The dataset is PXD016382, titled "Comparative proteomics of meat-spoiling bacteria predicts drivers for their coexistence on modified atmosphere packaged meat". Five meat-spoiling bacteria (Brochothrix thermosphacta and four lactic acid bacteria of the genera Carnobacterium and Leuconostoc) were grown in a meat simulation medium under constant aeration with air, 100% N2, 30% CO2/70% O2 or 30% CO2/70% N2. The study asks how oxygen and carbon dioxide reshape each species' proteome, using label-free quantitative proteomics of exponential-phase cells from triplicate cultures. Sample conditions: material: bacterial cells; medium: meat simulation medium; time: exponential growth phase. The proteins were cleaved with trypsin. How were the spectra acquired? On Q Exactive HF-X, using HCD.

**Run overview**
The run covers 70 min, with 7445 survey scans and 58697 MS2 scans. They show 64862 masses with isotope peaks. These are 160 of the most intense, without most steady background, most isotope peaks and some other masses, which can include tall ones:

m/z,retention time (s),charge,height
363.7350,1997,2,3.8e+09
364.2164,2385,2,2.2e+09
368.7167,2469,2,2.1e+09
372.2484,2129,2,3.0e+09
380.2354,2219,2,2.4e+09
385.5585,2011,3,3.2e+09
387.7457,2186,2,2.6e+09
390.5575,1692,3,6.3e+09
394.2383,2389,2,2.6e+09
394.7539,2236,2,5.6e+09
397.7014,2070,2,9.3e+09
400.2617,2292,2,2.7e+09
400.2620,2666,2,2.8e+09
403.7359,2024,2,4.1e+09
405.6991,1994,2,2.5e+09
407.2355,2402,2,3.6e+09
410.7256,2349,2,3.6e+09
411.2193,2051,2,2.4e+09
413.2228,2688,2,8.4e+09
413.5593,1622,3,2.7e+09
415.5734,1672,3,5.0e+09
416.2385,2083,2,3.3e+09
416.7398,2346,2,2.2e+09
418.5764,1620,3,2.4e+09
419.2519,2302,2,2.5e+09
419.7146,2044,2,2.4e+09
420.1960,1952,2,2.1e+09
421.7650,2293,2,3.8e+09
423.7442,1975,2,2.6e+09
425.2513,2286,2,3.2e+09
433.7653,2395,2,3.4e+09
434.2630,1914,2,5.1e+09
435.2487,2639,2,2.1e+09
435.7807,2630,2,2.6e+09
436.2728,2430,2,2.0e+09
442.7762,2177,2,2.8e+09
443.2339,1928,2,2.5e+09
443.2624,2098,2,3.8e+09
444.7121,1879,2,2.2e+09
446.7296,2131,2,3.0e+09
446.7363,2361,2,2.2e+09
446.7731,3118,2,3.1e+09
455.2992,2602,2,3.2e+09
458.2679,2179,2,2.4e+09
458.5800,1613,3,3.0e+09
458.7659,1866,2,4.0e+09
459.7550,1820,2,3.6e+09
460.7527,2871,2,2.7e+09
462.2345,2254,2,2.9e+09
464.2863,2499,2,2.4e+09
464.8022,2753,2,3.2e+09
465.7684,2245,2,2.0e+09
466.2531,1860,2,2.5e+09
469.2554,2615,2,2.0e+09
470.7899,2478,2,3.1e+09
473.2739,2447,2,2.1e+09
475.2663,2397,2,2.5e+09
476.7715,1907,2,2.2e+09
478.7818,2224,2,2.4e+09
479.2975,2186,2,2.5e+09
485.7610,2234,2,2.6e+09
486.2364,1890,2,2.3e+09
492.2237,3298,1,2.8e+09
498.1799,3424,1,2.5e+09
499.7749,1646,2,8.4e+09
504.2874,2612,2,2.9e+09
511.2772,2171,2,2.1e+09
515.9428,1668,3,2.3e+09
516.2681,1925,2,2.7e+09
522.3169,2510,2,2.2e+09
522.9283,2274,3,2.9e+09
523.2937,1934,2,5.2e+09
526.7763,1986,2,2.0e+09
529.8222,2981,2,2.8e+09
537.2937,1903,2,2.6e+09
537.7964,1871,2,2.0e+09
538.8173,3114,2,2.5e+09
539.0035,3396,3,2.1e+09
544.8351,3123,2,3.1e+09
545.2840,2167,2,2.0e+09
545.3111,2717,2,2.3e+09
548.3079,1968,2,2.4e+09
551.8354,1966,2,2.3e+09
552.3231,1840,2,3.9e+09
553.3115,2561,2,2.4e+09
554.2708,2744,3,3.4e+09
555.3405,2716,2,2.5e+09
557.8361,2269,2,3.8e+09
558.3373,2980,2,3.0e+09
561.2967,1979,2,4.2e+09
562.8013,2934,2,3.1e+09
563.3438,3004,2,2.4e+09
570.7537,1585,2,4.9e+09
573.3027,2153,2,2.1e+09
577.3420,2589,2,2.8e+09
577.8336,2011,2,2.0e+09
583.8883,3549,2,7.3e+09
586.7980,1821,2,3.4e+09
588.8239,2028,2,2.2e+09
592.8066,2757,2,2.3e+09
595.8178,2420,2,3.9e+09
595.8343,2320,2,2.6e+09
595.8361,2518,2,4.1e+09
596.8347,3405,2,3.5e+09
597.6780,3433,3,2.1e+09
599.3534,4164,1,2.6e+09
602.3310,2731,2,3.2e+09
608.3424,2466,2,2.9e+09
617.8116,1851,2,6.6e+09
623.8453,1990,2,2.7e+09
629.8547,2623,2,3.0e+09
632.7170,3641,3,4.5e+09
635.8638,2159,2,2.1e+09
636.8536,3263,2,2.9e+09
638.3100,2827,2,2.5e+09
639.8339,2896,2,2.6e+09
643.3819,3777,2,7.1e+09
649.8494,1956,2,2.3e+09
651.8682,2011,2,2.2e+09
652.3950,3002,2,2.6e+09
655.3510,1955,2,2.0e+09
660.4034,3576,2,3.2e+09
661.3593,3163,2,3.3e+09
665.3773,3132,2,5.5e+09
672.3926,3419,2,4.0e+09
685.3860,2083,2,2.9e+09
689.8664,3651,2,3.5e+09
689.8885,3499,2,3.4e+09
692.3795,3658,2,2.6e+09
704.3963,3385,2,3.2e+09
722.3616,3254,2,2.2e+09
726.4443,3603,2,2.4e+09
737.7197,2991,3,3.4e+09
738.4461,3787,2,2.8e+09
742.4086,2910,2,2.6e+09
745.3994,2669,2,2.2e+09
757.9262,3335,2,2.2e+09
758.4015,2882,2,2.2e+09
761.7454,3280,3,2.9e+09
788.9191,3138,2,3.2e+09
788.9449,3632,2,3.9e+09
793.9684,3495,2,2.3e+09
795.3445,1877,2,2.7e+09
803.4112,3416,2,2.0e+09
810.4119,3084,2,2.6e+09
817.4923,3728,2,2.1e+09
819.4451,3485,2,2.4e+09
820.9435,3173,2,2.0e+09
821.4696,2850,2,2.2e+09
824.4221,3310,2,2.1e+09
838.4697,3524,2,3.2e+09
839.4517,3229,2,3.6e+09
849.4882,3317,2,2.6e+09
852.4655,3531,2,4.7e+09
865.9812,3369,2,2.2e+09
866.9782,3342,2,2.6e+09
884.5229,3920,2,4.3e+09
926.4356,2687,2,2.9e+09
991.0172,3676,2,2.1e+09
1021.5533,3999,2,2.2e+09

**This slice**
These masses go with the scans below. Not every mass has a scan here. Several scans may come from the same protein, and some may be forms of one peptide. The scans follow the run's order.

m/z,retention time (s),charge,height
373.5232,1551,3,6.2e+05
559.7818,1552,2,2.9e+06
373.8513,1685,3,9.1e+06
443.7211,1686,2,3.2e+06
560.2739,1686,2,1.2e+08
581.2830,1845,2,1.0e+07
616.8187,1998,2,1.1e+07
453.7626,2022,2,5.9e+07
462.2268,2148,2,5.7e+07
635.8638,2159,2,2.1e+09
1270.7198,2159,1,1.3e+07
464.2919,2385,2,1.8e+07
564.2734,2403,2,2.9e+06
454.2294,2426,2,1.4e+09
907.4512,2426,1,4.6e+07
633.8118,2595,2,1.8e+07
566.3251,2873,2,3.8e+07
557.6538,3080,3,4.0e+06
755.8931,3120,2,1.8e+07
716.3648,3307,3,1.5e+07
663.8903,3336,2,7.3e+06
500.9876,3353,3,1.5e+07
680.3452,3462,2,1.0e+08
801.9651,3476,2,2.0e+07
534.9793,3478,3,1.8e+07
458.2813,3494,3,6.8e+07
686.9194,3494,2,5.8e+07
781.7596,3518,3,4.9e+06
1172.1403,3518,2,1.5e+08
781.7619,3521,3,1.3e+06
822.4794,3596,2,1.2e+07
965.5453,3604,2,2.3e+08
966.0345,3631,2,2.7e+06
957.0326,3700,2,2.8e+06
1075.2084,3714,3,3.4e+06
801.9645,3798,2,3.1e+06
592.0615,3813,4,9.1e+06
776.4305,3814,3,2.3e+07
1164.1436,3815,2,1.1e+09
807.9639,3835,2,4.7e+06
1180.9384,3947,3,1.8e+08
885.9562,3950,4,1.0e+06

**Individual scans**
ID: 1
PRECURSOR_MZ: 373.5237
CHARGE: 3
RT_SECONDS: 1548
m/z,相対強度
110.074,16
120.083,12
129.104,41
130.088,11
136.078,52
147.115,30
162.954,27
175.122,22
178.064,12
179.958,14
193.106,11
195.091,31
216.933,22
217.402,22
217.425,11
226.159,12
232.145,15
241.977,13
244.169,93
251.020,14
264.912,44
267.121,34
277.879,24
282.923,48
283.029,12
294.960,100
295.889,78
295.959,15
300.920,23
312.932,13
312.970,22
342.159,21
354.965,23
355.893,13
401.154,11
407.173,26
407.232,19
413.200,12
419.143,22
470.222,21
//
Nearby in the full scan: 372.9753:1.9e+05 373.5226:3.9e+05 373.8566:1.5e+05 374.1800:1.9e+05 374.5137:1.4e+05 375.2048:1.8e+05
Fragment assignments: 147.115 (y1 +K); 244.169 (y2 +P); 407.232 (y3 +Y); 195.091 (b2 +GH); 342.159 (b3 +F); 413.200 (b4 +A); 470.222 (b5 +G); 129.104 (y1-18); 130.088 (y1-17); 226.159 (y2-18); 110.074 (H immonium); 120.083 (F immonium); 136.078 (Y immonium)
Best candidate: GHFAGNQYPK [high, 99%]

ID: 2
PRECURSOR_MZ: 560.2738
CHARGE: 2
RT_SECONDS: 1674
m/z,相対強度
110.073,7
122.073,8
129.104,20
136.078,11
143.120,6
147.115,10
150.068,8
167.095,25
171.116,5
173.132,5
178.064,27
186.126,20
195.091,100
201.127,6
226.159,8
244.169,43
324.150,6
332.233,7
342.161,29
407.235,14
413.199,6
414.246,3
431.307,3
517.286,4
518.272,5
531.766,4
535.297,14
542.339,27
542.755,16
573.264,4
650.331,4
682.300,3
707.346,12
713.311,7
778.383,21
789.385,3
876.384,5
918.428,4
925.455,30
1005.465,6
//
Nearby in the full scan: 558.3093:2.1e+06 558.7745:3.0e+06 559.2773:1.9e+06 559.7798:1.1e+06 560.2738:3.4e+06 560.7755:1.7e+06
Against scan 1, this peptide measures about 0.98 Da heavier. Shared peaks include that scan's b2, b3, b4, y1, y2 and y3.
Fragment assignments: 147.115 (y1 +K); 244.169 (y2 +P); 407.235 (y3 +Y); 535.297 (y4 +Q); 650.331 (y5 +N[+0.9840]); 707.346 (y6 +G); 778.383 (y7 +A); 925.455 (y8 +F); 531.766 (y9^2 +H); 195.091 (b2 +GH); 342.161 (b3 +F); 413.199 (b4 +A); 713.311 (b7 +GN[+0.9840]Q); 876.384 (b8 +Y); 129.104 (y1-18); 226.159 (y2-18); 517.286 (y4-18); 518.272 (y4-17); 324.150 (b3-18); 167.095 (a2); 110.073 (H immonium); 136.078 (Y immonium)
Best candidate: GHFAGN[+0.9840]QYPK [high, 99%]

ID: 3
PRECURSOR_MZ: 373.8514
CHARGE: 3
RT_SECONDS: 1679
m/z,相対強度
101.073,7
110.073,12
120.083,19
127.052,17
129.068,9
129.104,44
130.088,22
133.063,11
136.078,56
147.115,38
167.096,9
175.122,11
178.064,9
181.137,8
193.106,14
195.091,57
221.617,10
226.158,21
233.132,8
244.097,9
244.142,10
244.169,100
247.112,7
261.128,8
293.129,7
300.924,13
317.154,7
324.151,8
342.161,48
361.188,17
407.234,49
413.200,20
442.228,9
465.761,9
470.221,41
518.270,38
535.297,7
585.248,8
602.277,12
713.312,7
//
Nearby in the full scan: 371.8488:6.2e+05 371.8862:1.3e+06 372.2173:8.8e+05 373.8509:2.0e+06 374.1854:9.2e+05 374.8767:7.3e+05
The same neutral mass as scan 2, in a different charge state and at about the same time. Shared peaks include that scan's b2, b3, b4, b7, y1, y2, y3 and y4.
Fragment assignments: 147.115 (y1 +K); 244.169 (y2 +P); 407.234 (y3 +Y); 535.297 (y4 +Q); 195.091 (b2 +GH); 342.161 (b3 +F); 413.200 (b4 +A); 470.221 (b5 +G); 585.248 (b6 +N[+0.9840]); 293.129 (b6^2); 713.312 (b7 +Q); 129.104 (y1-18); 130.088 (y1-17); 226.158 (y2-18); 518.270 (y4-17); 317.154 (y5-17^2); 324.151 (b3-18); 167.096 (a2); 442.228 (a5); 129.068 (internal AG); 233.132 (internal YP-28); 244.097 (internal N[+0.9840]Q); 261.128 (internal YP); 101.073 (Q immonium); 110.073 (H immonium); 120.083 (F immonium); 136.078 (Y immonium)
Best candidate: GHFAGN[+0.9840]QYPK [high, 98%]

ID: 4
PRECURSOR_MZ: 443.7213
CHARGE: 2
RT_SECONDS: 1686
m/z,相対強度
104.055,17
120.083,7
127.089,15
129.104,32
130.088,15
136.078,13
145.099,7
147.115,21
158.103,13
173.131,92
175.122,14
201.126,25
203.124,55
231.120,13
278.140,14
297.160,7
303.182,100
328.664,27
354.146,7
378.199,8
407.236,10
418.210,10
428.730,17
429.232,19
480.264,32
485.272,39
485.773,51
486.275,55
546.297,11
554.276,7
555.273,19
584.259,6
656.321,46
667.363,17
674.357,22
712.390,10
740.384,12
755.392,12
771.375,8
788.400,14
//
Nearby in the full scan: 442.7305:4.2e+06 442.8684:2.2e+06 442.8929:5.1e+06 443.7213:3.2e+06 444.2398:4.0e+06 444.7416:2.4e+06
Fragment assignments: 175.122 (y1 +R); 303.182 (y2 +Q); 418.210 (y3 +D); 555.273 (y4 +H); 278.140 (y4^2); 656.321 (y5 +T); 328.664 (y5^2); 755.392 (y6 +V); 378.199 (y6^2); 231.120 (b2 +MV); 584.259 (b5 +THD); 203.124 (a2); 354.146 (internal THD); 104.055 (M immonium)
Best candidate: MVTHDQR [high, 99%]

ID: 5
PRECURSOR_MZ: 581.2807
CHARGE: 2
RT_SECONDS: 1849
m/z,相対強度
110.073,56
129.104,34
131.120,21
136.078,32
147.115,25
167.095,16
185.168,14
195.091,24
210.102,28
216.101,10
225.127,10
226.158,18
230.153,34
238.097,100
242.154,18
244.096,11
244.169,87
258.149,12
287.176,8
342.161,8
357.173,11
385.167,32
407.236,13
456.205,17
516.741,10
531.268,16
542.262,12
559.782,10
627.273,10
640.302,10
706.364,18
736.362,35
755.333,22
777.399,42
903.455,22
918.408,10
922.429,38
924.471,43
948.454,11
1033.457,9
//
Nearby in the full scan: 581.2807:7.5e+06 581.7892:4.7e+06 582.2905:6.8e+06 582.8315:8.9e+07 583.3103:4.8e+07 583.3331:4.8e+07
Compared with scan 1, the neutral mass is about 43.00 Da heavier. Shared peaks include scan 1's y1, y2 and y3. Shifted by that mass: scan 1's b3 to 385.167, b4 to 456.205.
Fragment assignments: 147.115 (y1 +K); 244.169 (y2 +P); 407.236 (y3 +Y); 706.364 (y6 +GNQ); 777.399 (y7 +A); 924.471 (y8 +F); 531.268 (y9^2 +H); 238.097 (b2 +[+43.0058]-GH); 385.167 (b3 +F); 456.205 (b4 +A); 627.273 (b6 +GN); 755.333 (b7 +Q); 129.104 (y1-18); 226.158 (y2-18); 210.102 (a2); 357.173 (a3); 110.073 (H immonium); 136.078 (Y immonium)
Best candidate: [+43.0058]-GHFAGNQYPK [fairly high, 90%]

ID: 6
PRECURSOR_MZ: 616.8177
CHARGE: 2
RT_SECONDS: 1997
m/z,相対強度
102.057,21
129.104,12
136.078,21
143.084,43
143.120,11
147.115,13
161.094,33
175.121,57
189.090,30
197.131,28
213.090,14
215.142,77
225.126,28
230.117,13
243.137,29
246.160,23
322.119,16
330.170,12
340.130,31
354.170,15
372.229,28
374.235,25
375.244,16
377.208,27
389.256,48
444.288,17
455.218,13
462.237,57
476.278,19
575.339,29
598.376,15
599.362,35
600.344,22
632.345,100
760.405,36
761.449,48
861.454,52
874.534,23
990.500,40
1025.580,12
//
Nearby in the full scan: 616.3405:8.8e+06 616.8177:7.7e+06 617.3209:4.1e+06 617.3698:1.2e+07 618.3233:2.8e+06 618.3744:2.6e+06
Fragment assignments: 175.121 (y1 +R); 246.160 (y2 +A); 462.237 (y4 +SE); 632.345 (y6 +GI); 760.405 (y7 +Q); 861.454 (y8 +T); 990.500 (y9 +E); 243.137 (b2 +EL); 225.126 (b2-18); 354.170 (b3-18); 455.218 (b4-18); 102.057 (a1); 215.142 (a2); 230.117 (internal TQ); 330.170 (internal ISE)
Best candidate: ELETQGISEAR [high, 99%]

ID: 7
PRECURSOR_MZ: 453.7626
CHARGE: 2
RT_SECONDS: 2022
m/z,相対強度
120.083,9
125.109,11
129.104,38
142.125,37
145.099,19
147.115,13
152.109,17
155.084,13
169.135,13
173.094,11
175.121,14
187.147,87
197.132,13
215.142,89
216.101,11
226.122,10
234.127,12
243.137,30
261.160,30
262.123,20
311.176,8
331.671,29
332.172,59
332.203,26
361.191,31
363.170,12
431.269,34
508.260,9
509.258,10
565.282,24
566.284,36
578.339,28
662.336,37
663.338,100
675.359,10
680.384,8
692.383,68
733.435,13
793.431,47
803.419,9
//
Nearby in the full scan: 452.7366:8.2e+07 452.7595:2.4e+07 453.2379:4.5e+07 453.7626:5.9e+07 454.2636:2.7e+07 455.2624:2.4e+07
Fragment assignments: 147.115 (y1 +K); 261.160 (y2 +N); 431.269 (y4 +VA); 578.339 (y5 +F); 692.383 (y6 +N); 793.431 (y7 +T); 215.142 (b2 +LT); 129.104 (y1-18); 675.359 (y6-17); 197.132 (b2-18); 311.176 (b3-18); 187.147 (a2); 363.170 (internal TNF); 120.083 (F immonium)
Best candidate: LTNFVANK [high, 99%]
Another precursor seems to contribute: IEPGFGER, charge 2, m/z 452.74; its peaks: 175.121 (y1); 243.137 (b2); 361.191 (y3); 508.260 (y4); 565.282 (y5); 662.336 (y6)

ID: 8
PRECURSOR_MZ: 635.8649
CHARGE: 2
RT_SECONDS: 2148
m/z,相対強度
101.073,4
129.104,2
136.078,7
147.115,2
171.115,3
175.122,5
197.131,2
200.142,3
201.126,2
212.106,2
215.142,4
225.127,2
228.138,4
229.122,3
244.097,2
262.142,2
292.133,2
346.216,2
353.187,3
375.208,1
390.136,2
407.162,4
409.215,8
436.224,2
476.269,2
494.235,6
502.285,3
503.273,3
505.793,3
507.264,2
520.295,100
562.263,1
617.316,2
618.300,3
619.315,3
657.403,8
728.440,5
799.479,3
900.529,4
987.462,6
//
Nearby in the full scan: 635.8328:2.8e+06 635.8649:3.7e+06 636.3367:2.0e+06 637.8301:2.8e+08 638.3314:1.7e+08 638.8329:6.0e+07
Fragment assignments: 147.115 (y1 +K); 346.216 (y3 +AQ); 657.403 (y6 +PTL); 728.440 (y7 +A); 799.479 (y8 +A); 900.529 (y9 +T); 129.104 (y1-18); 505.793 (y10-18^2); 225.127 (b2-18); 353.187 (b3-18); 215.142 (a2); 101.073 (Q immonium)
Best candidate: ELQTAAPTLAQK [fairly high, 90%]

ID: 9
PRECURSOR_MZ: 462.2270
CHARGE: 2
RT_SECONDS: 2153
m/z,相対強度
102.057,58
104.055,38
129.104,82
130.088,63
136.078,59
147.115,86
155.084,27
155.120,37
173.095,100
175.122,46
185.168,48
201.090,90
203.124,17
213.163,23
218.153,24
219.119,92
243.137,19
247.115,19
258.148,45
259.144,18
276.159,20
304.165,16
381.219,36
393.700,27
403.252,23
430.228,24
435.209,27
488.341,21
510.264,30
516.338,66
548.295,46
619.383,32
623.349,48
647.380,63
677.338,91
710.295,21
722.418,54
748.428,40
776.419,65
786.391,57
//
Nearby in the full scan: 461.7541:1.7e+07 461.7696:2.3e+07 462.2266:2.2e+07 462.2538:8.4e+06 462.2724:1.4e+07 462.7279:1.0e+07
Fragment assignments: 175.122 (y1 +R); 304.165 (y2 +E); 435.209 (y3 +M); 548.295 (y4 +L); 677.338 (y5 +E); 247.115 (b2 +M[+15.9949]V); 219.119 (a2); 430.228 (parent-64^2); 102.057 (E immonium); 104.055 (M immonium)
Best candidate: M[+15.9949]VELMER [high, 99%]

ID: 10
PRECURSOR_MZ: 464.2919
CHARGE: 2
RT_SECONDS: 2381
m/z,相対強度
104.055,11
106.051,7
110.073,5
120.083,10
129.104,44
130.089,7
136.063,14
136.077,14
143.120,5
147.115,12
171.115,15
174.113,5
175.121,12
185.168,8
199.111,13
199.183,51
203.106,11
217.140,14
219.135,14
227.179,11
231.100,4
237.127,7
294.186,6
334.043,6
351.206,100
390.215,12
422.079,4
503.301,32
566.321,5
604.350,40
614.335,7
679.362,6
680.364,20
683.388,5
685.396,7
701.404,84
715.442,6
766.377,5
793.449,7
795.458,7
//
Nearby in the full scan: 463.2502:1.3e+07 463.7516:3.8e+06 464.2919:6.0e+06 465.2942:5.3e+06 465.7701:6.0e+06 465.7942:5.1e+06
Fragment assignments: 175.121 (y1 +R); 390.215 (y3 +QS); 503.301 (y4 +I); 604.350 (y5 +T); 701.404 (y6 +P); 351.206 (y6^2); 227.179 (b2 +LL); 683.388 (y6-18); 199.183 (a2); 171.115 (internal PT-28); 199.111 (internal PT)
Best candidate: LLPTIQSR [fairly high, 90%]

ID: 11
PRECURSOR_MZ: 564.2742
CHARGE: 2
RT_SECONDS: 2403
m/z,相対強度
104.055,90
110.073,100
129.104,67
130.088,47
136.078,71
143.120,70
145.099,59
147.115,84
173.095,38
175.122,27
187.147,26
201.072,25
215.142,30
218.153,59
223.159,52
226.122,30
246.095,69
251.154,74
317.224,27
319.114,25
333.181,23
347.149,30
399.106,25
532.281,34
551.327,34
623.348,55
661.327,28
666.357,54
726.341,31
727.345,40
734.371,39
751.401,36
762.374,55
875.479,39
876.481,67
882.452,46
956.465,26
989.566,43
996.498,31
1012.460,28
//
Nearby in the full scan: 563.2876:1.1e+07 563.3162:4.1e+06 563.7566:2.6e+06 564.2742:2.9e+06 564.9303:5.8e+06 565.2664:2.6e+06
Fragment assignments: 147.115 (y1 +K); 623.348 (y5); 882.452 (y7 +MQ); 996.498 (y8 +N); 246.095 (b2 +MN); 129.104 (y1-18); 130.088 (y1-17); 104.055 (M immonium); 136.078 (Y immonium)
Best candidate: MNMQAEYLK [high, 99%]

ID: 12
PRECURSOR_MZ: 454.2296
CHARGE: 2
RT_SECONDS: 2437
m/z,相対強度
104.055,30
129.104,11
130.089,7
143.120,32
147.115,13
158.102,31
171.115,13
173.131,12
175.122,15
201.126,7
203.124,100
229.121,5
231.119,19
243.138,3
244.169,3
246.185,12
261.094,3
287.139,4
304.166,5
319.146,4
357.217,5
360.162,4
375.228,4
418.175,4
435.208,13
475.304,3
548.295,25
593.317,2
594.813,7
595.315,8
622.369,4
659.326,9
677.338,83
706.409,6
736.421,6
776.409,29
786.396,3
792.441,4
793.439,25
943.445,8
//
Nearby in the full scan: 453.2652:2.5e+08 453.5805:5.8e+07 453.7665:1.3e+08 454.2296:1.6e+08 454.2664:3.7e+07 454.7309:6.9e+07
Relative to scan 9, the neutral mass is about 15.99 Da lighter. Shared peaks include scan 9's y1, y2, y3, y4 and y5. Shifted by that mass: that scan's b2 to 231.119.
Fragment assignments: 175.122 (y1 +R); 304.166 (y2 +E); 435.208 (y3 +M); 548.295 (y4 +L); 677.338 (y5 +E); 776.409 (y6 +V); 231.119 (b2 +MV); 360.162 (b3 +E); 287.139 (y2-17); 659.326 (y5-18); 203.124 (a2); 201.126 (internal VE-28); 229.121 (internal VE); 243.138 (internal EL); 261.094 (internal ME); 104.055 (M immonium)
Best candidate: MVELMER [high, 99%]

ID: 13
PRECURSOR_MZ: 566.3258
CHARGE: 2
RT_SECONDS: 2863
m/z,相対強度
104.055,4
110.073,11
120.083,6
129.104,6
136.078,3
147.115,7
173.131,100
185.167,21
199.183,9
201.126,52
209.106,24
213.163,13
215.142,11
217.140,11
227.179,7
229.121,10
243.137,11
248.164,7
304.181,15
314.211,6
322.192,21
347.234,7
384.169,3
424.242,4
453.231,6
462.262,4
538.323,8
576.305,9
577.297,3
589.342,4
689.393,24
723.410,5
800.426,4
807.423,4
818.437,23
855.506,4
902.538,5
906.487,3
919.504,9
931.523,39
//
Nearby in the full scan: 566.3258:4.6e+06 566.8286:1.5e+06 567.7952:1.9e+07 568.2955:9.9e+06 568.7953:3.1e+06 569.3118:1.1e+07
Fragment assignments: 147.115 (y1 +K); 248.164 (y2 +T); 347.234 (y3 +V); 462.262 (y4 +D); 576.305 (y5 +N); 689.393 (y6 +L); 818.437 (y7 +E); 931.523 (y8 +L); 201.126 (b2 +SI); 314.211 (b3 +L); 129.104 (y1-18); 800.426 (y7-18); 173.131 (a2); 199.183 (internal IL-28); 215.142 (internal LE-28); 227.179 (internal IL); 243.137 (internal LE)
Best candidate: SILELNDVTK [high, 99%]

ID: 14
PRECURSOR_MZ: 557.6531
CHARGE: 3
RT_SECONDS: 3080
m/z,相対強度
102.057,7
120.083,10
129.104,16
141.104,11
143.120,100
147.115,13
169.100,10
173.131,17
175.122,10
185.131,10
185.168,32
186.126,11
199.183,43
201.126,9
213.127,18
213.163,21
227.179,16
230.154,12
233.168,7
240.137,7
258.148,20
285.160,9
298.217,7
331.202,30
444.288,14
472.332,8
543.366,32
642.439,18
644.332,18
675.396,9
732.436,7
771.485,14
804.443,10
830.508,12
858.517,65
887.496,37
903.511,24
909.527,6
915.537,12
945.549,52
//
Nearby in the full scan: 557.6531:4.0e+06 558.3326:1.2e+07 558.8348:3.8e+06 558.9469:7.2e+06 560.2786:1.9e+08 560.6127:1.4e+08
Fragment assignments: 147.115 (y1 +K); 331.202 (y3 +PS); 444.288 (y4 +L); 644.332 (b6)
Best candidate: SEKGELIEEIVLPSK [fairly high, 90%]

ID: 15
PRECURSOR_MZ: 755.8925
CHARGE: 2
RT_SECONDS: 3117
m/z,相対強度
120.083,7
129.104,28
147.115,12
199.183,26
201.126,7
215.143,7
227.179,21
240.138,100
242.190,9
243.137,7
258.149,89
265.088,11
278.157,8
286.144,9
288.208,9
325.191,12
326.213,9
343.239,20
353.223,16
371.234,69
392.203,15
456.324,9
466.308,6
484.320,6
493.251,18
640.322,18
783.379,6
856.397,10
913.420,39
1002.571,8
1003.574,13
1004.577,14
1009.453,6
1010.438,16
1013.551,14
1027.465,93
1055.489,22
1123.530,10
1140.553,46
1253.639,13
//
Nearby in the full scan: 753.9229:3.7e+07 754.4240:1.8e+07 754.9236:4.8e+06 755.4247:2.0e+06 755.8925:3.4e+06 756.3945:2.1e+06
Fragment assignments: 147.115 (y1 +K); 278.157 (y2 +M); 392.203 (y3 +N); 493.251 (y4 +T); 640.322 (y5 +F); 856.397 (y7 +TD); 913.420 (y8 +G); 1027.465 (y9 +N); 1140.553 (y10 +I); 1253.639 (y11 +L); 258.149 (b3 +GSI); 371.234 (b4 +L); 484.320 (b5 +I); 129.104 (y1-18); 1009.453 (y9-18); 1010.438 (y9-17); 1123.530 (y10-17); 240.138 (b3-18); 353.223 (b4-18); 466.308 (b5-18); 343.239 (a4); 456.324 (a5); 199.183 (internal IL-28); 201.126 (internal SI); 227.179 (internal IL); 120.083 (F immonium)
Best candidate: GSILINGTDFTNMK [high, 99%]

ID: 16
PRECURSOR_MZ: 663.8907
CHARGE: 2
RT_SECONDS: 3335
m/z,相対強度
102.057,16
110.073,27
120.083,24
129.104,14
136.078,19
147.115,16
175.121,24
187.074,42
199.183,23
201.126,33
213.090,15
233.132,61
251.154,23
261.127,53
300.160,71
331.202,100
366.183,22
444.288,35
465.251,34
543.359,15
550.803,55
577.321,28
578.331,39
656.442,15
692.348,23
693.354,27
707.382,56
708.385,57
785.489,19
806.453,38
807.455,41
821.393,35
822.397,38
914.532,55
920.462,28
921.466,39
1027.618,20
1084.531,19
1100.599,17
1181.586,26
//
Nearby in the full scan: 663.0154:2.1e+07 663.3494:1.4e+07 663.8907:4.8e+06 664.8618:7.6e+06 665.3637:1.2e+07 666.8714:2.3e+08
Compared with scan 14, this peptide measures about 344.17 Da lighter. The peaks in common include scan 14's y1, y3 and y4. Shifted by that mass: scan 14's b6 to 300.160 (b3 here).
Fragment assignments: 147.115 (y1 +K); 331.202 (y3 +PS); 444.288 (y4 +L); 543.359 (y5 +V); 656.442 (y6 +I); 785.489 (y7 +E); 914.532 (y8 +E); 1027.618 (y9 +I); 187.074 (b2 +GE); 300.160 (b3 +L); 129.104 (y1-18); 102.057 (E immonium)
Best candidate: GELIEEIVLPSK [high, 99%]
Another precursor seems to contribute: HLDVIEVPYVEDATMVR, charge 3, m/z 662.68; its peaks: 175.121 (y1); 251.154 (b2); 366.183 (b3); 465.251 (b4); 577.321 (y5); 692.348 (y6); 707.382 (b6); 806.453 (b7); 821.393 (y7); 920.462 (y8)

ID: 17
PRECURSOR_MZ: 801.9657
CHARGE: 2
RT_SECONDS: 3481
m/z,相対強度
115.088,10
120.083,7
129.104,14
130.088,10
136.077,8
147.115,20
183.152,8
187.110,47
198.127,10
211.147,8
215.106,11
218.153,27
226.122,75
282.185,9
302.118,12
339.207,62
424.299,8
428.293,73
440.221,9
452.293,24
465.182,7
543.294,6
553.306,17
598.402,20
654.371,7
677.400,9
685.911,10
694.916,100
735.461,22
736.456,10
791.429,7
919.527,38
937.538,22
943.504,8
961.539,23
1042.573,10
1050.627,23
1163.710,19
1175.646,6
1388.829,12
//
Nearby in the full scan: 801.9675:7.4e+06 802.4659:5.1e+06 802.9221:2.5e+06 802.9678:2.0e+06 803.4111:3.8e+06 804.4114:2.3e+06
Fragment assignments: 147.115 (y1 +K); 218.153 (y2 +A); 428.293 (y4 +PL); 598.402 (y6 +GL); 735.461 (y7 +H); 937.538 (y8 +W[+15.9949]); 1050.627 (y9 +I); 1163.710 (y10 +L); 1388.829 (y12 +PQ); 694.916 (y12^2); 215.106 (b2 +DV); 440.221 (b4 +PQ); 553.306 (b5 +L); 1175.646 (b10); 129.104 (y1-18); 130.088 (y1-17); 187.110 (a2); 183.152 (internal LP-28); 198.127 (internal PQ-28); 211.147 (internal LP); 226.122 (internal PQ); 282.185 (internal PLA); 339.207 (internal PQL); 452.293 (internal PQLI); 654.371 (internal PQLIW[+15.9949]); 791.429 (internal PQLIW[+15.9949]H)
Best candidate: DVPQLIW[+15.9949]HGLPLAK [fairly high, 90%]

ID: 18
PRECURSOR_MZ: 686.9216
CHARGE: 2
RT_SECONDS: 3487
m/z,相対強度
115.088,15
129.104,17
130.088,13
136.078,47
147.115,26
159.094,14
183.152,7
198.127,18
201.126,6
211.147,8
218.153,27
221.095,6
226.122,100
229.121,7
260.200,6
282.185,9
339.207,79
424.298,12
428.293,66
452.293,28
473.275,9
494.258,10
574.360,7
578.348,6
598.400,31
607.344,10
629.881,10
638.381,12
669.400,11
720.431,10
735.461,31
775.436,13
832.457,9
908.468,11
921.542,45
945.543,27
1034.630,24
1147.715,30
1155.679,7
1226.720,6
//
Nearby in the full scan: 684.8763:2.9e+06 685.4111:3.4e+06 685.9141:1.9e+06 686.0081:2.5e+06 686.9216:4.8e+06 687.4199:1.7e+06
Against scan 17, this peptide measures about 230.09 Da lighter. Recurring here: that scan's y1, y2, y4, y6 and y7. Moved by the same mass: scan 17's b10 to 945.543 (b8 here).
Fragment assignments: 147.115 (y1 +K); 218.153 (y2 +A); 428.293 (y4 +PL); 598.400 (y6 +GL); 735.461 (y7 +H); 921.542 (y8 +W); 1034.630 (y9 +I); 1147.715 (y10 +L); 574.360 (y10^2); 226.122 (b2 +PQ); 339.207 (b3 +L); 452.293 (b4 +I); 638.381 (b5 +W); 775.436 (b6 +H); 832.457 (b7 +G); 945.543 (b8 +L); 473.275 (b8^2); 1155.679 (b10 +PL); 578.348 (b10^2); 1226.720 (b11 +A); 129.104 (y1-18); 130.088 (y1-17); 201.126 (y2-17); 629.881 (y11-17^2); 198.127 (a2); 424.298 (a4); 183.152 (internal LP-28); 211.147 (internal LP); 282.185 (internal PLA); 494.258 (internal IWHG); 159.094 (W immonium)
Best candidate: PQLIWHGLPLAK [high, 99%]

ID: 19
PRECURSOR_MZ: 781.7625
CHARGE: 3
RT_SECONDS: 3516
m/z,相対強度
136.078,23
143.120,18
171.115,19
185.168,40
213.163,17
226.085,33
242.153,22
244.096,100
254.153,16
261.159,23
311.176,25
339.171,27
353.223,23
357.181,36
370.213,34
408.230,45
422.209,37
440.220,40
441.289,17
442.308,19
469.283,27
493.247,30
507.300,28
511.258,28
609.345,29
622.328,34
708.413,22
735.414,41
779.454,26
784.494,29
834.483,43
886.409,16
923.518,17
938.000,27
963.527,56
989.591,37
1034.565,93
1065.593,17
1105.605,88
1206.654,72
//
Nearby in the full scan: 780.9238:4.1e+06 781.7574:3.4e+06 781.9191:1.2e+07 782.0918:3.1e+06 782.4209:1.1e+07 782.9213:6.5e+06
Fragment assignments: 609.345 (y5); 708.413 (y6 +V); 779.454 (y7 +A); 989.591 (y9 +PL); 938.000 (y18^2); 171.115 (b2 +AV); 242.153 (b3 +A); 370.213 (b5 +AG); 469.283 (b6 +V); 143.120 (a2); 441.289 (a6); 254.153 (internal GVP); 311.176 (internal GVPG); 353.223 (internal VPGV); 136.078 (Y immonium)
Best candidate: AVAAGVPGVVVDGM[+15.9949]DPLAVYAVTR [fairly high, 90%]
Another precursor seems to contribute: ENLTAAEVIDVFNK, charge 2, m/z 781.92; its peaks: 244.096 (b2); 261.159 (y2); 357.181 (b3); 408.230 (y3); 507.300 (y4); 622.328 (y5); 735.414 (y6); 834.483 (y7); 963.527 (y8); 1034.565 (y9); 1105.605 (y10); 1206.654 (y11)

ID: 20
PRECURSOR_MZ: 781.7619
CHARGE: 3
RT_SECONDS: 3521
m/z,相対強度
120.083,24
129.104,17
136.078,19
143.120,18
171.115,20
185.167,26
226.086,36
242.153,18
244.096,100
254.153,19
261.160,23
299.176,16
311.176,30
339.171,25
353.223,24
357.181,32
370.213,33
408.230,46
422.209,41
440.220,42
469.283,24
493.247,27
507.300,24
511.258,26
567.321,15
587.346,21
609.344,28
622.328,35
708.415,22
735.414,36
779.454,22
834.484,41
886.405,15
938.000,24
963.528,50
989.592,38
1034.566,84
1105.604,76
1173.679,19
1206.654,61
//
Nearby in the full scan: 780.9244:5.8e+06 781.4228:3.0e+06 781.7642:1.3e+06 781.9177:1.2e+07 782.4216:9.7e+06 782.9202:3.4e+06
Same precursor as scan 19 and at about the same time. The peaks in common include that scan's b3, b5, b6, y5, y6, y7, y9 and y18^2.
Fragment assignments: 609.344 (y5); 708.415 (y6 +V); 779.454 (y7 +A); 989.592 (y9 +PL); 938.000 (y18^2); 171.115 (b2 +AV); 242.153 (b3 +A); 370.213 (b5 +AG); 469.283 (b6 +V); 143.120 (a2); 254.153 (internal GVP); 299.176 (internal VAAG); 311.176 (internal GVPG); 353.223 (internal VPGV); 567.321 (internal PGVVVD); 136.078 (Y immonium)
Best candidate: AVAAGVPGVVVDGM[+15.9949]DPLAVYAVTR [fairly high, 90%]
Another precursor seems to contribute: ENLTAAEVIDVFNK, charge 2, m/z 781.92; its peaks: 244.096 (b2); 261.160 (y2); 357.181 (b3); 408.230 (y3); 507.300 (y4); 622.328 (y5); 735.414 (y6); 834.484 (y7); 963.528 (y8); 1034.566 (y9); 1105.604 (y10); 1206.654 (y11)

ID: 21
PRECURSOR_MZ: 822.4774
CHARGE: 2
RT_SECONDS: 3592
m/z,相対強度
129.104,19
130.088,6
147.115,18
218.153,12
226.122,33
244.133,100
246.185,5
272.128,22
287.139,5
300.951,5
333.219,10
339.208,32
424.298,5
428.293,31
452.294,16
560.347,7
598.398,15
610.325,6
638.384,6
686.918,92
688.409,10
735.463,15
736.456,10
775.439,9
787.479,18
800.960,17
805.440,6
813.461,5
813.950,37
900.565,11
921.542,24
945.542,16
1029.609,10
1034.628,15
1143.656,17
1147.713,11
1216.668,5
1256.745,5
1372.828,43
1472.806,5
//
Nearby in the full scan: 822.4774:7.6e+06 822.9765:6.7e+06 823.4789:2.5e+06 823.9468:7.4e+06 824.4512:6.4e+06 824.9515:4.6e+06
Against scan 17, this peptide measures about 41.02 Da heavier. Recurring here: that scan's y1, y2, y4, y6 and y7. Moved by the same mass: scan 17's b10 to 1216.668.
Fragment assignments: 147.115 (y1 +K); 218.153 (y2 +A); 428.293 (y4 +PL); 598.398 (y6 +GL); 735.463 (y7 +H); 921.542 (y8 +W); 1034.628 (y9 +I); 1147.713 (y10 +L); 1372.828 (y12 +PQ); 686.918 (y12^2); 736.456 (y13^2 +V); 272.128 (b2 +[+57.0215]-DV); 610.325 (b5 +PQL); 1216.668 (b10); 129.104 (y1-18); 130.088 (y1-17); 244.133 (a2); 226.122 (internal PQ); 339.208 (internal PQL); 452.294 (internal PQLI); 775.439 (internal PQLIWH)
Best candidate: [+57.0215]-DVPQLIWHGLPLAK [medium, 80%] / D[+57.0215]VPQLIWHGLPLAK [very low, 5%]
Localization is not certain.

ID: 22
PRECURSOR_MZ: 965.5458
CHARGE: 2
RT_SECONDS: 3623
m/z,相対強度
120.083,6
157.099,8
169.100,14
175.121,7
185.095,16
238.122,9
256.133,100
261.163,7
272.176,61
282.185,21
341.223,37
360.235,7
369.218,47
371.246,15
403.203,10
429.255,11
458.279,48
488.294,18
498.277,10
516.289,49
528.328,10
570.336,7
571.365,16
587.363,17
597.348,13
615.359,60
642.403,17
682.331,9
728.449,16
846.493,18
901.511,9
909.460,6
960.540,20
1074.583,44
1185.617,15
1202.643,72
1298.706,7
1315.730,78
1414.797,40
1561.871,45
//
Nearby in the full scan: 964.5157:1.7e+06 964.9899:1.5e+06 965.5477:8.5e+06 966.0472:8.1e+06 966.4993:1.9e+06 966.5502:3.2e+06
Fragment assignments: 175.121 (y1 +R); 272.176 (y2 +P); 371.246 (y3 +V); 458.279 (y4 +S); 571.365 (y5 +I); 642.403 (y6 +A); 846.493 (y8 +GF); 960.540 (y9 +N); 1074.583 (y10 +N); 1202.643 (y11 +Q); 1315.730 (y12 +I); 1414.797 (y13 +V); 1561.871 (y14 +F); 185.095 (b2 +SP); 256.133 (b3 +A); 369.218 (b4 +I); 516.289 (b5 +F); 615.359 (b6 +V); 728.449 (b7 +I); 1185.617 (y11-17); 1298.706 (y12-17); 238.122 (b3-18); 498.277 (b5-18); 597.348 (b6-18); 157.099 (a2); 341.223 (a4); 488.294 (a5); 587.363 (a6); 169.100 (internal PA); 261.163 (internal IF); 282.185 (internal PAI); 360.235 (internal IFV); 429.255 (internal PAIF); 528.328 (internal PAIFV); 120.083 (F immonium)
Best candidate: SPAIFVIQNNGFAISVPR [high, 99%]

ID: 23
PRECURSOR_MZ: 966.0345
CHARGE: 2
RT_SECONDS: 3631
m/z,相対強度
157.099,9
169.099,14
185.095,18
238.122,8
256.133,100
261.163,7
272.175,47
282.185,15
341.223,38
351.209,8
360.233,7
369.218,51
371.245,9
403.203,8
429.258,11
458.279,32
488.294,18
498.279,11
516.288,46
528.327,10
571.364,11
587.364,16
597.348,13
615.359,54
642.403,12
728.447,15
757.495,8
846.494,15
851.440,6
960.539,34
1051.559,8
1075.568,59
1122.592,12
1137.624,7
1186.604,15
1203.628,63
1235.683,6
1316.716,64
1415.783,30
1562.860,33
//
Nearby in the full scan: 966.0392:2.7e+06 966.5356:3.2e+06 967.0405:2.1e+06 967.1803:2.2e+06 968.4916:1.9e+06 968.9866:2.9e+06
Relative to scan 22, the neutral mass is about 0.98 Da heavier. Recurring here: scan 22's b7, y2, y3, y4, y5, y6, y8 and y9. Shifted by that mass: scan 22's y10 to 1075.568, y11 to 1203.628, y12 to 1316.716, y13 to 1415.783, y14 to 1562.860.
Fragment assignments: 272.175 (y2 +PR); 371.245 (y3 +V); 458.279 (y4 +S); 571.364 (y5 +I); 642.403 (y6 +A); 846.494 (y8 +GF); 960.539 (y9 +N); 1075.568 (y10 +N[+0.9840]); 1203.628 (y11 +Q); 1316.716 (y12 +I); 1415.783 (y13 +V); 1562.860 (y14 +F); 185.095 (b2 +SP); 256.133 (b3 +A); 369.218 (b4 +I); 516.288 (b5 +F); 615.359 (b6 +V); 728.447 (b7 +I); 1186.604 (y11-17); 238.122 (b3-18); 351.209 (b4-18); 498.279 (b5-18); 597.348 (b6-18); 157.099 (a2); 341.223 (a4); 488.294 (a5); 587.364 (a6); 169.099 (internal PA); 261.163 (internal IF); 282.185 (internal PAI); 360.233 (internal IFV); 429.258 (internal PAIF); 528.327 (internal PAIFV)
Best candidate: SPAIFVIQN[+0.9840]NGFAISVPR [fairly high, 90%] / SPAIFVIQNN[+0.9840]GFAISVPR [very low, 10%]
Localization is not certain.

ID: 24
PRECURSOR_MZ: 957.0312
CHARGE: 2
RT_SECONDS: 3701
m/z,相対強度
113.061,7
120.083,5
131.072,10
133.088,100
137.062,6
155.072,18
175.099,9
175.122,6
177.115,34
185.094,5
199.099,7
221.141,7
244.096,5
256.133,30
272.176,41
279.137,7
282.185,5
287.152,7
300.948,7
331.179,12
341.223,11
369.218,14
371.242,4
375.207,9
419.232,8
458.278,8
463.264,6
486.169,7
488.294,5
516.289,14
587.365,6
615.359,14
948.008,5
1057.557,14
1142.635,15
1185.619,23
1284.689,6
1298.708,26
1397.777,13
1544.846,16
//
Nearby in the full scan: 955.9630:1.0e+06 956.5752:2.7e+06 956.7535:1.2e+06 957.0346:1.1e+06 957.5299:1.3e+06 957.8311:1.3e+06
Fragment assignments: 175.122 (y1 +R); 272.176 (y2 +P); 371.242 (y3 +V); 458.278 (y4 +S); 1057.557 (y10); 1185.619 (y11 +Q); 1298.708 (y12 +I); 1397.777 (y13 +V); 1544.846 (y14 +F); 185.094 (b2 +SP); 256.133 (b3 +A); 369.218 (b4 +I); 516.289 (b5 +F); 615.359 (b6 +V); 341.223 (a4); 488.294 (a5); 587.365 (a6); 282.185 (internal PAI); 419.232 (internal FAIS); 120.083 (F immonium)
Best candidate: SPAIFVIQN[-17.0265]NGFAISVPR [very low, 35%] / SPAIFVIQNN[-17.0265]GFAISVPR [very low, 35%] / something else [very low, 30%]
Localization is not certain.

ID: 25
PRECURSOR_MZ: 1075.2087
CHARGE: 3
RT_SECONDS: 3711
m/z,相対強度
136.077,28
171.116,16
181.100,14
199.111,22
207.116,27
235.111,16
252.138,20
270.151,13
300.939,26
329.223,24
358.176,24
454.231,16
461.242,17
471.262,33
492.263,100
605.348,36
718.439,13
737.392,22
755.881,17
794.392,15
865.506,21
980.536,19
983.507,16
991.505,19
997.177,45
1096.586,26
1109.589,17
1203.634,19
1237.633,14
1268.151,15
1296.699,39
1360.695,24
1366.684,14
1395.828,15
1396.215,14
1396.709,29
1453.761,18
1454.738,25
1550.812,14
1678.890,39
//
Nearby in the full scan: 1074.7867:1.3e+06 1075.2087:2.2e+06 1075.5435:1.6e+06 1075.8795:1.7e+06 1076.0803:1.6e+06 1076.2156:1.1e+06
Fragment assignments: 492.263 (y4); 605.348 (y5 +L); 718.439 (y6 +I); 865.506 (y7 +F); 980.536 (y8 +D); 1109.589 (y9 +E); 1237.633 (y10 +Q); 1366.684 (y11 +E); 1550.812 (y13 +AL); 1203.634 (y21^2); 1268.151 (y22^2 +E); 1360.695 (y24^2 +GQ); 1396.215 (y25^2 +A); 997.177 (y27^3 +PT); 235.111 (b2 +YA); 207.116 (a2); 252.138 (internal APT-18); 270.151 (internal APT); 358.176 (internal TAGQ); 136.077 (Y immonium); 1396.709 (y25^2 M+1)
Best candidate: YAPTAGQEASQLATHFALEQEDFILPGYR [fairly high, 90%]

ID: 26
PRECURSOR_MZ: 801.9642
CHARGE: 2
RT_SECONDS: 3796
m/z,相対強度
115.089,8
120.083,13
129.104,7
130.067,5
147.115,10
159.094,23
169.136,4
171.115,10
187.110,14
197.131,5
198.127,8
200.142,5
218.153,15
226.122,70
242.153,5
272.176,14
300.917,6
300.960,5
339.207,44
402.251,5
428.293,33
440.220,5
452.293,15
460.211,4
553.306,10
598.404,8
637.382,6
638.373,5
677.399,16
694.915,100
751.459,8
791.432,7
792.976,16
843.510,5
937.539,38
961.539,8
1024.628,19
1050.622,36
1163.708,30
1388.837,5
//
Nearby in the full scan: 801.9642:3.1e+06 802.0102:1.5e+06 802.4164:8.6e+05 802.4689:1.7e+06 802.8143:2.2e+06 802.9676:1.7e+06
Same precursor as scan 17, but 5 min later. A modification may sit on another residue here, which would move the fragments between the two sites. Shared peaks include that scan's y2, y4, y6, y8, y9, y10, y12 and y12^2.
Fragment assignments: 147.115 (y1 +K); 218.153 (y2 +A); 428.293 (y4 +PL); 598.404 (y6 +GL); 751.459 (y7 +H[+15.9949]); 937.539 (y8 +W); 1050.622 (y9 +I); 1163.708 (y10 +L); 1388.837 (y12 +PQ); 694.915 (y12^2); 440.220 (b4); 553.306 (b5 +L); 129.104 (y1-18); 200.142 (y2-18); 187.110 (a2); 169.136 (internal VP-28); 171.115 (internal GL); 197.131 (internal VP); 198.127 (internal PQ-28); 226.122 (internal PQ); 242.153 (internal QL); 339.207 (internal PQL); 452.293 (internal PQLI); 638.373 (internal PQLIW); 791.432 (internal PQLIWH[+15.9949]); 159.094 (W immonium)
Best candidate: DVPQLIWH[+15.9949]GLPLAK [low, 60%] / DVPQLIW[+15.9949]HGLPLAK [very low, 15%] / something else [very low, 25%]
Localization is not certain.

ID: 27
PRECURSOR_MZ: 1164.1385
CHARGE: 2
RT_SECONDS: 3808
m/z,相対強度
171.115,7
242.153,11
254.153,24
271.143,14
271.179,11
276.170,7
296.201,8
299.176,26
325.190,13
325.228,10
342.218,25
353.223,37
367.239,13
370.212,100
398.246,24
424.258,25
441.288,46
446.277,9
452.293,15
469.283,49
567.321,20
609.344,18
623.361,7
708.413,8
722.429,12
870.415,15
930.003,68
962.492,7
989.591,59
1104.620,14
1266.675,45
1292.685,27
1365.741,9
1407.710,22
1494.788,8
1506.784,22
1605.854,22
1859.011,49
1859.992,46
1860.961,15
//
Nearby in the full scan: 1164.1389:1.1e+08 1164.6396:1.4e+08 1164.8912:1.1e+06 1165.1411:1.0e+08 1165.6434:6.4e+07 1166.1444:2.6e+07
Compared with scan 20, this peptide measures about 16.00 Da lighter. Shared peaks include scan 20's b2, b3, b5, b6, y5, y6 and y9. Shifted by that mass, divided by the ion's charge: that scan's y18^2 to 930.003.
Fragment assignments: 276.170 (y2 +TR); 446.277 (y4 +AV); 609.344 (y5 +Y); 708.413 (y6 +V); 989.591 (y9 +PLA); 1104.620 (y10 +D); 1292.685 (y12 +GM); 1407.710 (y13 +D); 1506.784 (y14 +V); 1605.854 (y15 +V); 1859.011 (y18 +PGV); 930.003 (y18^2); 171.115 (b2 +AV); 242.153 (b3 +A); 370.212 (b5 +AG); 469.283 (b6 +V); 623.361 (b8 +PG); 722.429 (b9 +V); 342.218 (a5); 441.288 (a6); 254.153 (internal GVP); 299.176 (internal VAAG); 325.190 (internal AGVP); 353.223 (internal VPGV); 452.293 (internal PGVVV); 567.321 (internal PGVVVD)
Best candidate: AVAAGVPGVVVDGMDPLAVYAVTR [high, 98%]

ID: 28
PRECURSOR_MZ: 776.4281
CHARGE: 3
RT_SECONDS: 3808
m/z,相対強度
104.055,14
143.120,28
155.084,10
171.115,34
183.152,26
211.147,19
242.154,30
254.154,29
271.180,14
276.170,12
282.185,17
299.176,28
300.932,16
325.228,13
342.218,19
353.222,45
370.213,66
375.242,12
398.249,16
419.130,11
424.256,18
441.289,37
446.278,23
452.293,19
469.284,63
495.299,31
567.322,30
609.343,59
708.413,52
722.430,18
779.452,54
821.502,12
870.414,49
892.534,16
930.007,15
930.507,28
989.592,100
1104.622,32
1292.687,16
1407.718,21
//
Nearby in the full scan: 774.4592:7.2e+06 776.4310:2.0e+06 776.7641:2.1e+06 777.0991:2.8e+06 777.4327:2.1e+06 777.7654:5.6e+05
The same neutral mass as scan 27, in a different charge state and at about the same time. The peaks in common include that scan's y4, y5, y6, y9, y10, y12, y13 and y18^2.
Fragment assignments: 276.170 (y2 +TR); 375.242 (y3 +V); 446.278 (y4 +A); 609.343 (y5 +Y); 708.413 (y6 +V); 779.452 (y7 +A); 892.534 (y8 +L); 989.592 (y9 +P); 495.299 (y9^2); 1104.622 (y10 +D); 1292.687 (y12 +GM); 1407.718 (y13 +D); 930.007 (y18^2); 171.115 (b2 +AV); 242.154 (b3 +A); 370.213 (b5 +AG); 469.284 (b6 +V); 722.430 (b9 +PGV); 821.502 (b10 +V); 143.120 (a2); 342.218 (a5); 441.289 (a6); 155.084 (internal PG); 183.152 (internal PL-28); 211.147 (internal PL); 254.154 (internal GVP); 282.185 (internal PLA); 299.176 (internal VAAG); 353.222 (internal VPGV); 419.130 (internal DGMD); 452.293 (internal PGVVV); 567.322 (internal PGVVVD); 104.055 (M immonium); 930.507 (y18^2 M+1)
Best candidate: AVAAGVPGVVVDGMDPLAVYAVTR [high, 99%]

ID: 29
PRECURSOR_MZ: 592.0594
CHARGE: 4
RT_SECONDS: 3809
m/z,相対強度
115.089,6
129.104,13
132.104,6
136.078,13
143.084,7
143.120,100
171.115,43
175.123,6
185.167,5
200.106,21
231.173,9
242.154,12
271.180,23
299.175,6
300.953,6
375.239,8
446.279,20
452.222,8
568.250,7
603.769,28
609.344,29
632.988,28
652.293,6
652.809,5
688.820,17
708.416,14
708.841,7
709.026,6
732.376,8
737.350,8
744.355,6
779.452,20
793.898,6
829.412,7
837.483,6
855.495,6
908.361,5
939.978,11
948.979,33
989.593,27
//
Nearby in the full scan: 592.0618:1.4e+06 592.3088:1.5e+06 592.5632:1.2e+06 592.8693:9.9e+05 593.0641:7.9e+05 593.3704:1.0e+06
Fragment assignments: 175.123 (y1 +R); 375.239 (y3 +VT); 446.279 (y4 +A); 609.344 (y5 +Y); 708.416 (y6 +V); 779.452 (y7 +A); 989.593 (y9 +PL); 948.979 (y18^2); 171.115 (b2 +AV); 242.154 (b3 +A); 939.978 (y18-18^2); 143.120 (a2); 115.089 (internal AA-28); 143.084 (internal AA); 200.106 (internal AAG); 299.175 (internal VAAG); 136.078 (Y immonium)
Best candidate: AVAAGVPGVVVDGMDPLAVYAVTR, carrying a calcium ion in place of two protons (+37.947 Da) at an undetermined site [low, 40%] / something else [low, 60%]

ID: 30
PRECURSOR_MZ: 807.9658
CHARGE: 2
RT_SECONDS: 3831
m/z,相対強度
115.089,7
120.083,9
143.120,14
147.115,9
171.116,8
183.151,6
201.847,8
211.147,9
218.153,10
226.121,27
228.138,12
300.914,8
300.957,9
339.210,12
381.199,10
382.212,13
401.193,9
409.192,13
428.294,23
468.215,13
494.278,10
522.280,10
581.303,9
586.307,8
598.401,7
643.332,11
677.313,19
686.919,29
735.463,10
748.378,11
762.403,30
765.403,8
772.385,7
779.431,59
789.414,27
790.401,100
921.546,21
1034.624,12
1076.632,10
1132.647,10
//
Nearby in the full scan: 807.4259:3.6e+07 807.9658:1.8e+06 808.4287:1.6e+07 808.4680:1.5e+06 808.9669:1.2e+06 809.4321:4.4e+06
Against scan 17, the neutral mass is about 12.00 Da heavier. The peaks in common include scan 17's y1, y2, y4, y6 and y7.
Fragment assignments: 147.115 (y1 +K); 218.153 (y2 +A); 428.294 (y4 +PL); 598.401 (y6 +GL); 735.463 (y7 +H); 921.546 (y8 +W); 1034.624 (y9 +I); 686.919 (y12^2 +PQL); 468.215 (b4); 581.303 (b5 +L); 339.210 (internal PQL)
Best candidate: [+27.9949]-DVPQLIWHGLPLAK [fairly high, 85%] / something else [very low, 15%]

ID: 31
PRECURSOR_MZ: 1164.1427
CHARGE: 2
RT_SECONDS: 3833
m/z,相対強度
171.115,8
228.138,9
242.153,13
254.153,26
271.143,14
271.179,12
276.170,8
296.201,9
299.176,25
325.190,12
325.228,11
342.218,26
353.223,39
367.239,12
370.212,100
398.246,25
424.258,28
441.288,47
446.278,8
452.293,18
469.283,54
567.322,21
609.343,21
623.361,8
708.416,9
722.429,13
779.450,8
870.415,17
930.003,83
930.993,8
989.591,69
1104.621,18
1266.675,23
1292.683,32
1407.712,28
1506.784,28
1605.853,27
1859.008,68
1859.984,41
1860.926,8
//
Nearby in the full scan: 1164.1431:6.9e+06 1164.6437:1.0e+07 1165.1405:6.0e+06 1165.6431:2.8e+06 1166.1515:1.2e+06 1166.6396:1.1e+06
Same neutral mass as scan 28, in a different charge state and at about the same time. The peaks in common include that scan's y5, y6, y7, y9, y10, y12, y13 and y18^2.
Fragment assignments: 276.170 (y2 +TR); 446.278 (y4 +AV); 609.343 (y5 +Y); 708.416 (y6 +V); 779.450 (y7 +A); 989.591 (y9 +PL); 1104.621 (y10 +D); 1292.683 (y12 +GM); 1407.712 (y13 +D); 1506.784 (y14 +V); 1605.853 (y15 +V); 1859.008 (y18 +PGV); 930.003 (y18^2); 171.115 (b2 +AV); 242.153 (b3 +A); 370.212 (b5 +AG); 469.283 (b6 +V); 623.361 (b8 +PG); 722.429 (b9 +V); 342.218 (a5); 441.288 (a6); 228.138 (internal AGV); 254.153 (internal GVP); 299.176 (internal VAAG); 325.190 (internal AGVP); 353.223 (internal VPGV); 452.293 (internal PGVVV); 567.322 (internal PGVVVD)
Best candidate: AVAAGVPGVVVDGMDPLAVYAVTR [high, 99%]

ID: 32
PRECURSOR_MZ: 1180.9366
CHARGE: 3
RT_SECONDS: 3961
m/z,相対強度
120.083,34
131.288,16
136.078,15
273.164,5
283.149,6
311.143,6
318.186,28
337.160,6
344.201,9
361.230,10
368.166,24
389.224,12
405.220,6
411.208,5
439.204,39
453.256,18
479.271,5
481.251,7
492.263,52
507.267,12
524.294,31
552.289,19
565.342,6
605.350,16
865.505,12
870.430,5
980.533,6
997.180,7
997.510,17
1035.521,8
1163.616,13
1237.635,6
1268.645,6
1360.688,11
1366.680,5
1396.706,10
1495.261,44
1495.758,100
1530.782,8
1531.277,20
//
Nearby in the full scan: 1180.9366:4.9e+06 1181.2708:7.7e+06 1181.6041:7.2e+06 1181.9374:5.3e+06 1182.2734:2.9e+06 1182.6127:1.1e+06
Against scan 25, the neutral mass is about 317.18 Da heavier. Shared peaks include that scan's y4, y5, y7, y8, y10, y11 and y24^2. Moved by the same mass: scan 25's b2 to 552.289 (b5 here).
Fragment assignments: 492.263 (y4); 605.350 (y5 +L); 865.505 (y7 +FI); 980.533 (y8 +D); 1237.635 (y10 +QE); 1366.680 (y11 +E); 1360.688 (y24^2); 1495.261 (y27^2 +PTA); 1530.782 (y28^2 +A); 318.186 (b3 +LGF); 481.251 (b4 +Y); 552.289 (b5 +A); 453.256 (a4); 524.294 (a5); 368.166 (internal GFY); 439.204 (internal GFYA); 120.083 (F immonium); 136.078 (Y immonium); 1495.758 (y27^2 M+1); 1531.277 (y28^2 M+1)
Best candidate: LGFYAPTAGQEASQLATHFALEQEDFILPGYR [fairly high, 90%]

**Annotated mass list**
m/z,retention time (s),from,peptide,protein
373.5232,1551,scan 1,GHFAGNQYPK,pdhA
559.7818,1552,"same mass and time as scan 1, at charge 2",GHFAGNQYPK,pdhA
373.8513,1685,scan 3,GHFAGN[+0.9840]QYPK,pdhA
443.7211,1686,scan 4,MVTHDQR,bceA
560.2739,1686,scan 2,GHFAGN[+0.9840]QYPK,pdhA
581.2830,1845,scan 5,[+43.0058]-GHFAGNQYPK,pdhA
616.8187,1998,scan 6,ELETQGISEAR,holB
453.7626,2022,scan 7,LTNFVANK,bceA
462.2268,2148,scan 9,M[+15.9949]VELMER,pdhA
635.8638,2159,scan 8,ELQTAAPTLAQK,pdhA
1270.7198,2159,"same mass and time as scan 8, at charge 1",ELQTAAPTLAQK,pdhA
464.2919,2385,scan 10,LLPTIQSR,holB
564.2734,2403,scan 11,MNMQAEYLK,holB
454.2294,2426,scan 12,MVELMER,pdhA
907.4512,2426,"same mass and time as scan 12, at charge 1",MVELMER,pdhA
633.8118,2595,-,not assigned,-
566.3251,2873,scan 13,SILELNDVTK,bceA
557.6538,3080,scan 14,SEKGELIEEIVLPSK,Putative 5-amino-6-(5-phospho-D-ribitylamino)uracil phosphatase YwtE (A0A2X0Q1A4)
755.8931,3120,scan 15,GSILINGTDFTNMK,bceA
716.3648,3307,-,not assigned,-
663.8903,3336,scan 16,GELIEEIVLPSK,Putative 5-amino-6-(5-phospho-D-ribitylamino)uracil phosphatase YwtE (A0A2X0Q1A4)
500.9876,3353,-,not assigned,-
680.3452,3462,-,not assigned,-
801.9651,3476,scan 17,DVPQLIW[+15.9949]HGLPLAK,pdhA
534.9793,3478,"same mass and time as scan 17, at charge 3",DVPQLIW[+15.9949]HGLPLAK,pdhA
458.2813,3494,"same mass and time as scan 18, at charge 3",PQLIWHGLPLAK,pdhA
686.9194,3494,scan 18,PQLIWHGLPLAK,pdhA
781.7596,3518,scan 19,AVAAGVPGVVVDGM[+15.9949]DPLAVYAVTR,pdhA
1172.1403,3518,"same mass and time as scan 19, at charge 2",AVAAGVPGVVVDGM[+15.9949]DPLAVYAVTR,pdhA
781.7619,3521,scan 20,AVAAGVPGVVVDGM[+15.9949]DPLAVYAVTR,pdhA
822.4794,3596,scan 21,[+57.0215]-DVPQLIWHGLPLAK (site uncertain),pdhA
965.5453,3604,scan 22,SPAIFVIQNNGFAISVPR,pdhA
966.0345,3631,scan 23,SPAIFVIQN[+0.9840]NGFAISVPR (site uncertain),pdhA
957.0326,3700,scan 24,SPAIFVIQN[-17.0265]NGFAISVPR (only a guess),"pdhA, if the peptide is right"
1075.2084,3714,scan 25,YAPTAGQEASQLATHFALEQEDFILPGYR,pdhA
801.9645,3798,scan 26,DVPQLIWH[+15.9949]GLPLAK (uncertain),"pdhA, if the peptide is right"
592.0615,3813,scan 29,"AVAAGVPGVVVDGMDPLAVYAVTR, carrying a calcium ion in place of two protons (+37.947 Da) at an undetermined site (only a guess)","pdhA, if the peptide is right"
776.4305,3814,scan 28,AVAAGVPGVVVDGMDPLAVYAVTR,pdhA
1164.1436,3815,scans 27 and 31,AVAAGVPGVVVDGMDPLAVYAVTR,pdhA
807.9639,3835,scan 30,[+27.9949]-DVPQLIWHGLPLAK,pdhA
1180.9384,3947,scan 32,LGFYAPTAGQEASQLATHFALEQEDFILPGYR,pdhA
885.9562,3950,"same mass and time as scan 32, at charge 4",LGFYAPTAGQEASQLATHFALEQEDFILPGYR,pdhA

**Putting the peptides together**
- Scans 1, 2, 3, 5, 8, 9, 12, 17, 18, 19, 20, 21, 22, 23, 25, 27, 28, 30, 31 and 32: 9 peptides of Pyruvate dehydrogenase E1 component subunit alpha (pdhA, A0A1D2LH44). These scans cover residues 49-55, 75-120, 127-136 and 196-249 of its 371 residues. Scans 24, 26 and 29 may belong here too.
- Scans 4, 7, 13 and 15: 4 peptides of Putative hemin import ATP-binding protein HrtA (bceA, A0A1D2KUT7). These scans cover residues 2-11, 25-32, 62-75 and 197-203 of its 222 residues.
- Scans 6, 10 and 11: 3 peptides of DNA polymerase III clamp loader delta' subunit (holB, A0A2X0Q3U7). These scans cover residues 1-9, 154-161 and 178-188 of its 332 residues.
- Scans 14 and 16: 2 peptides of Putative 5-amino-6-(5-phospho-D-ribitylamino)uracil phosphatase YwtE (BTBSAS_280006, A0A2X0Q1A4). These scans cover residues 73-87 of its 290 residues.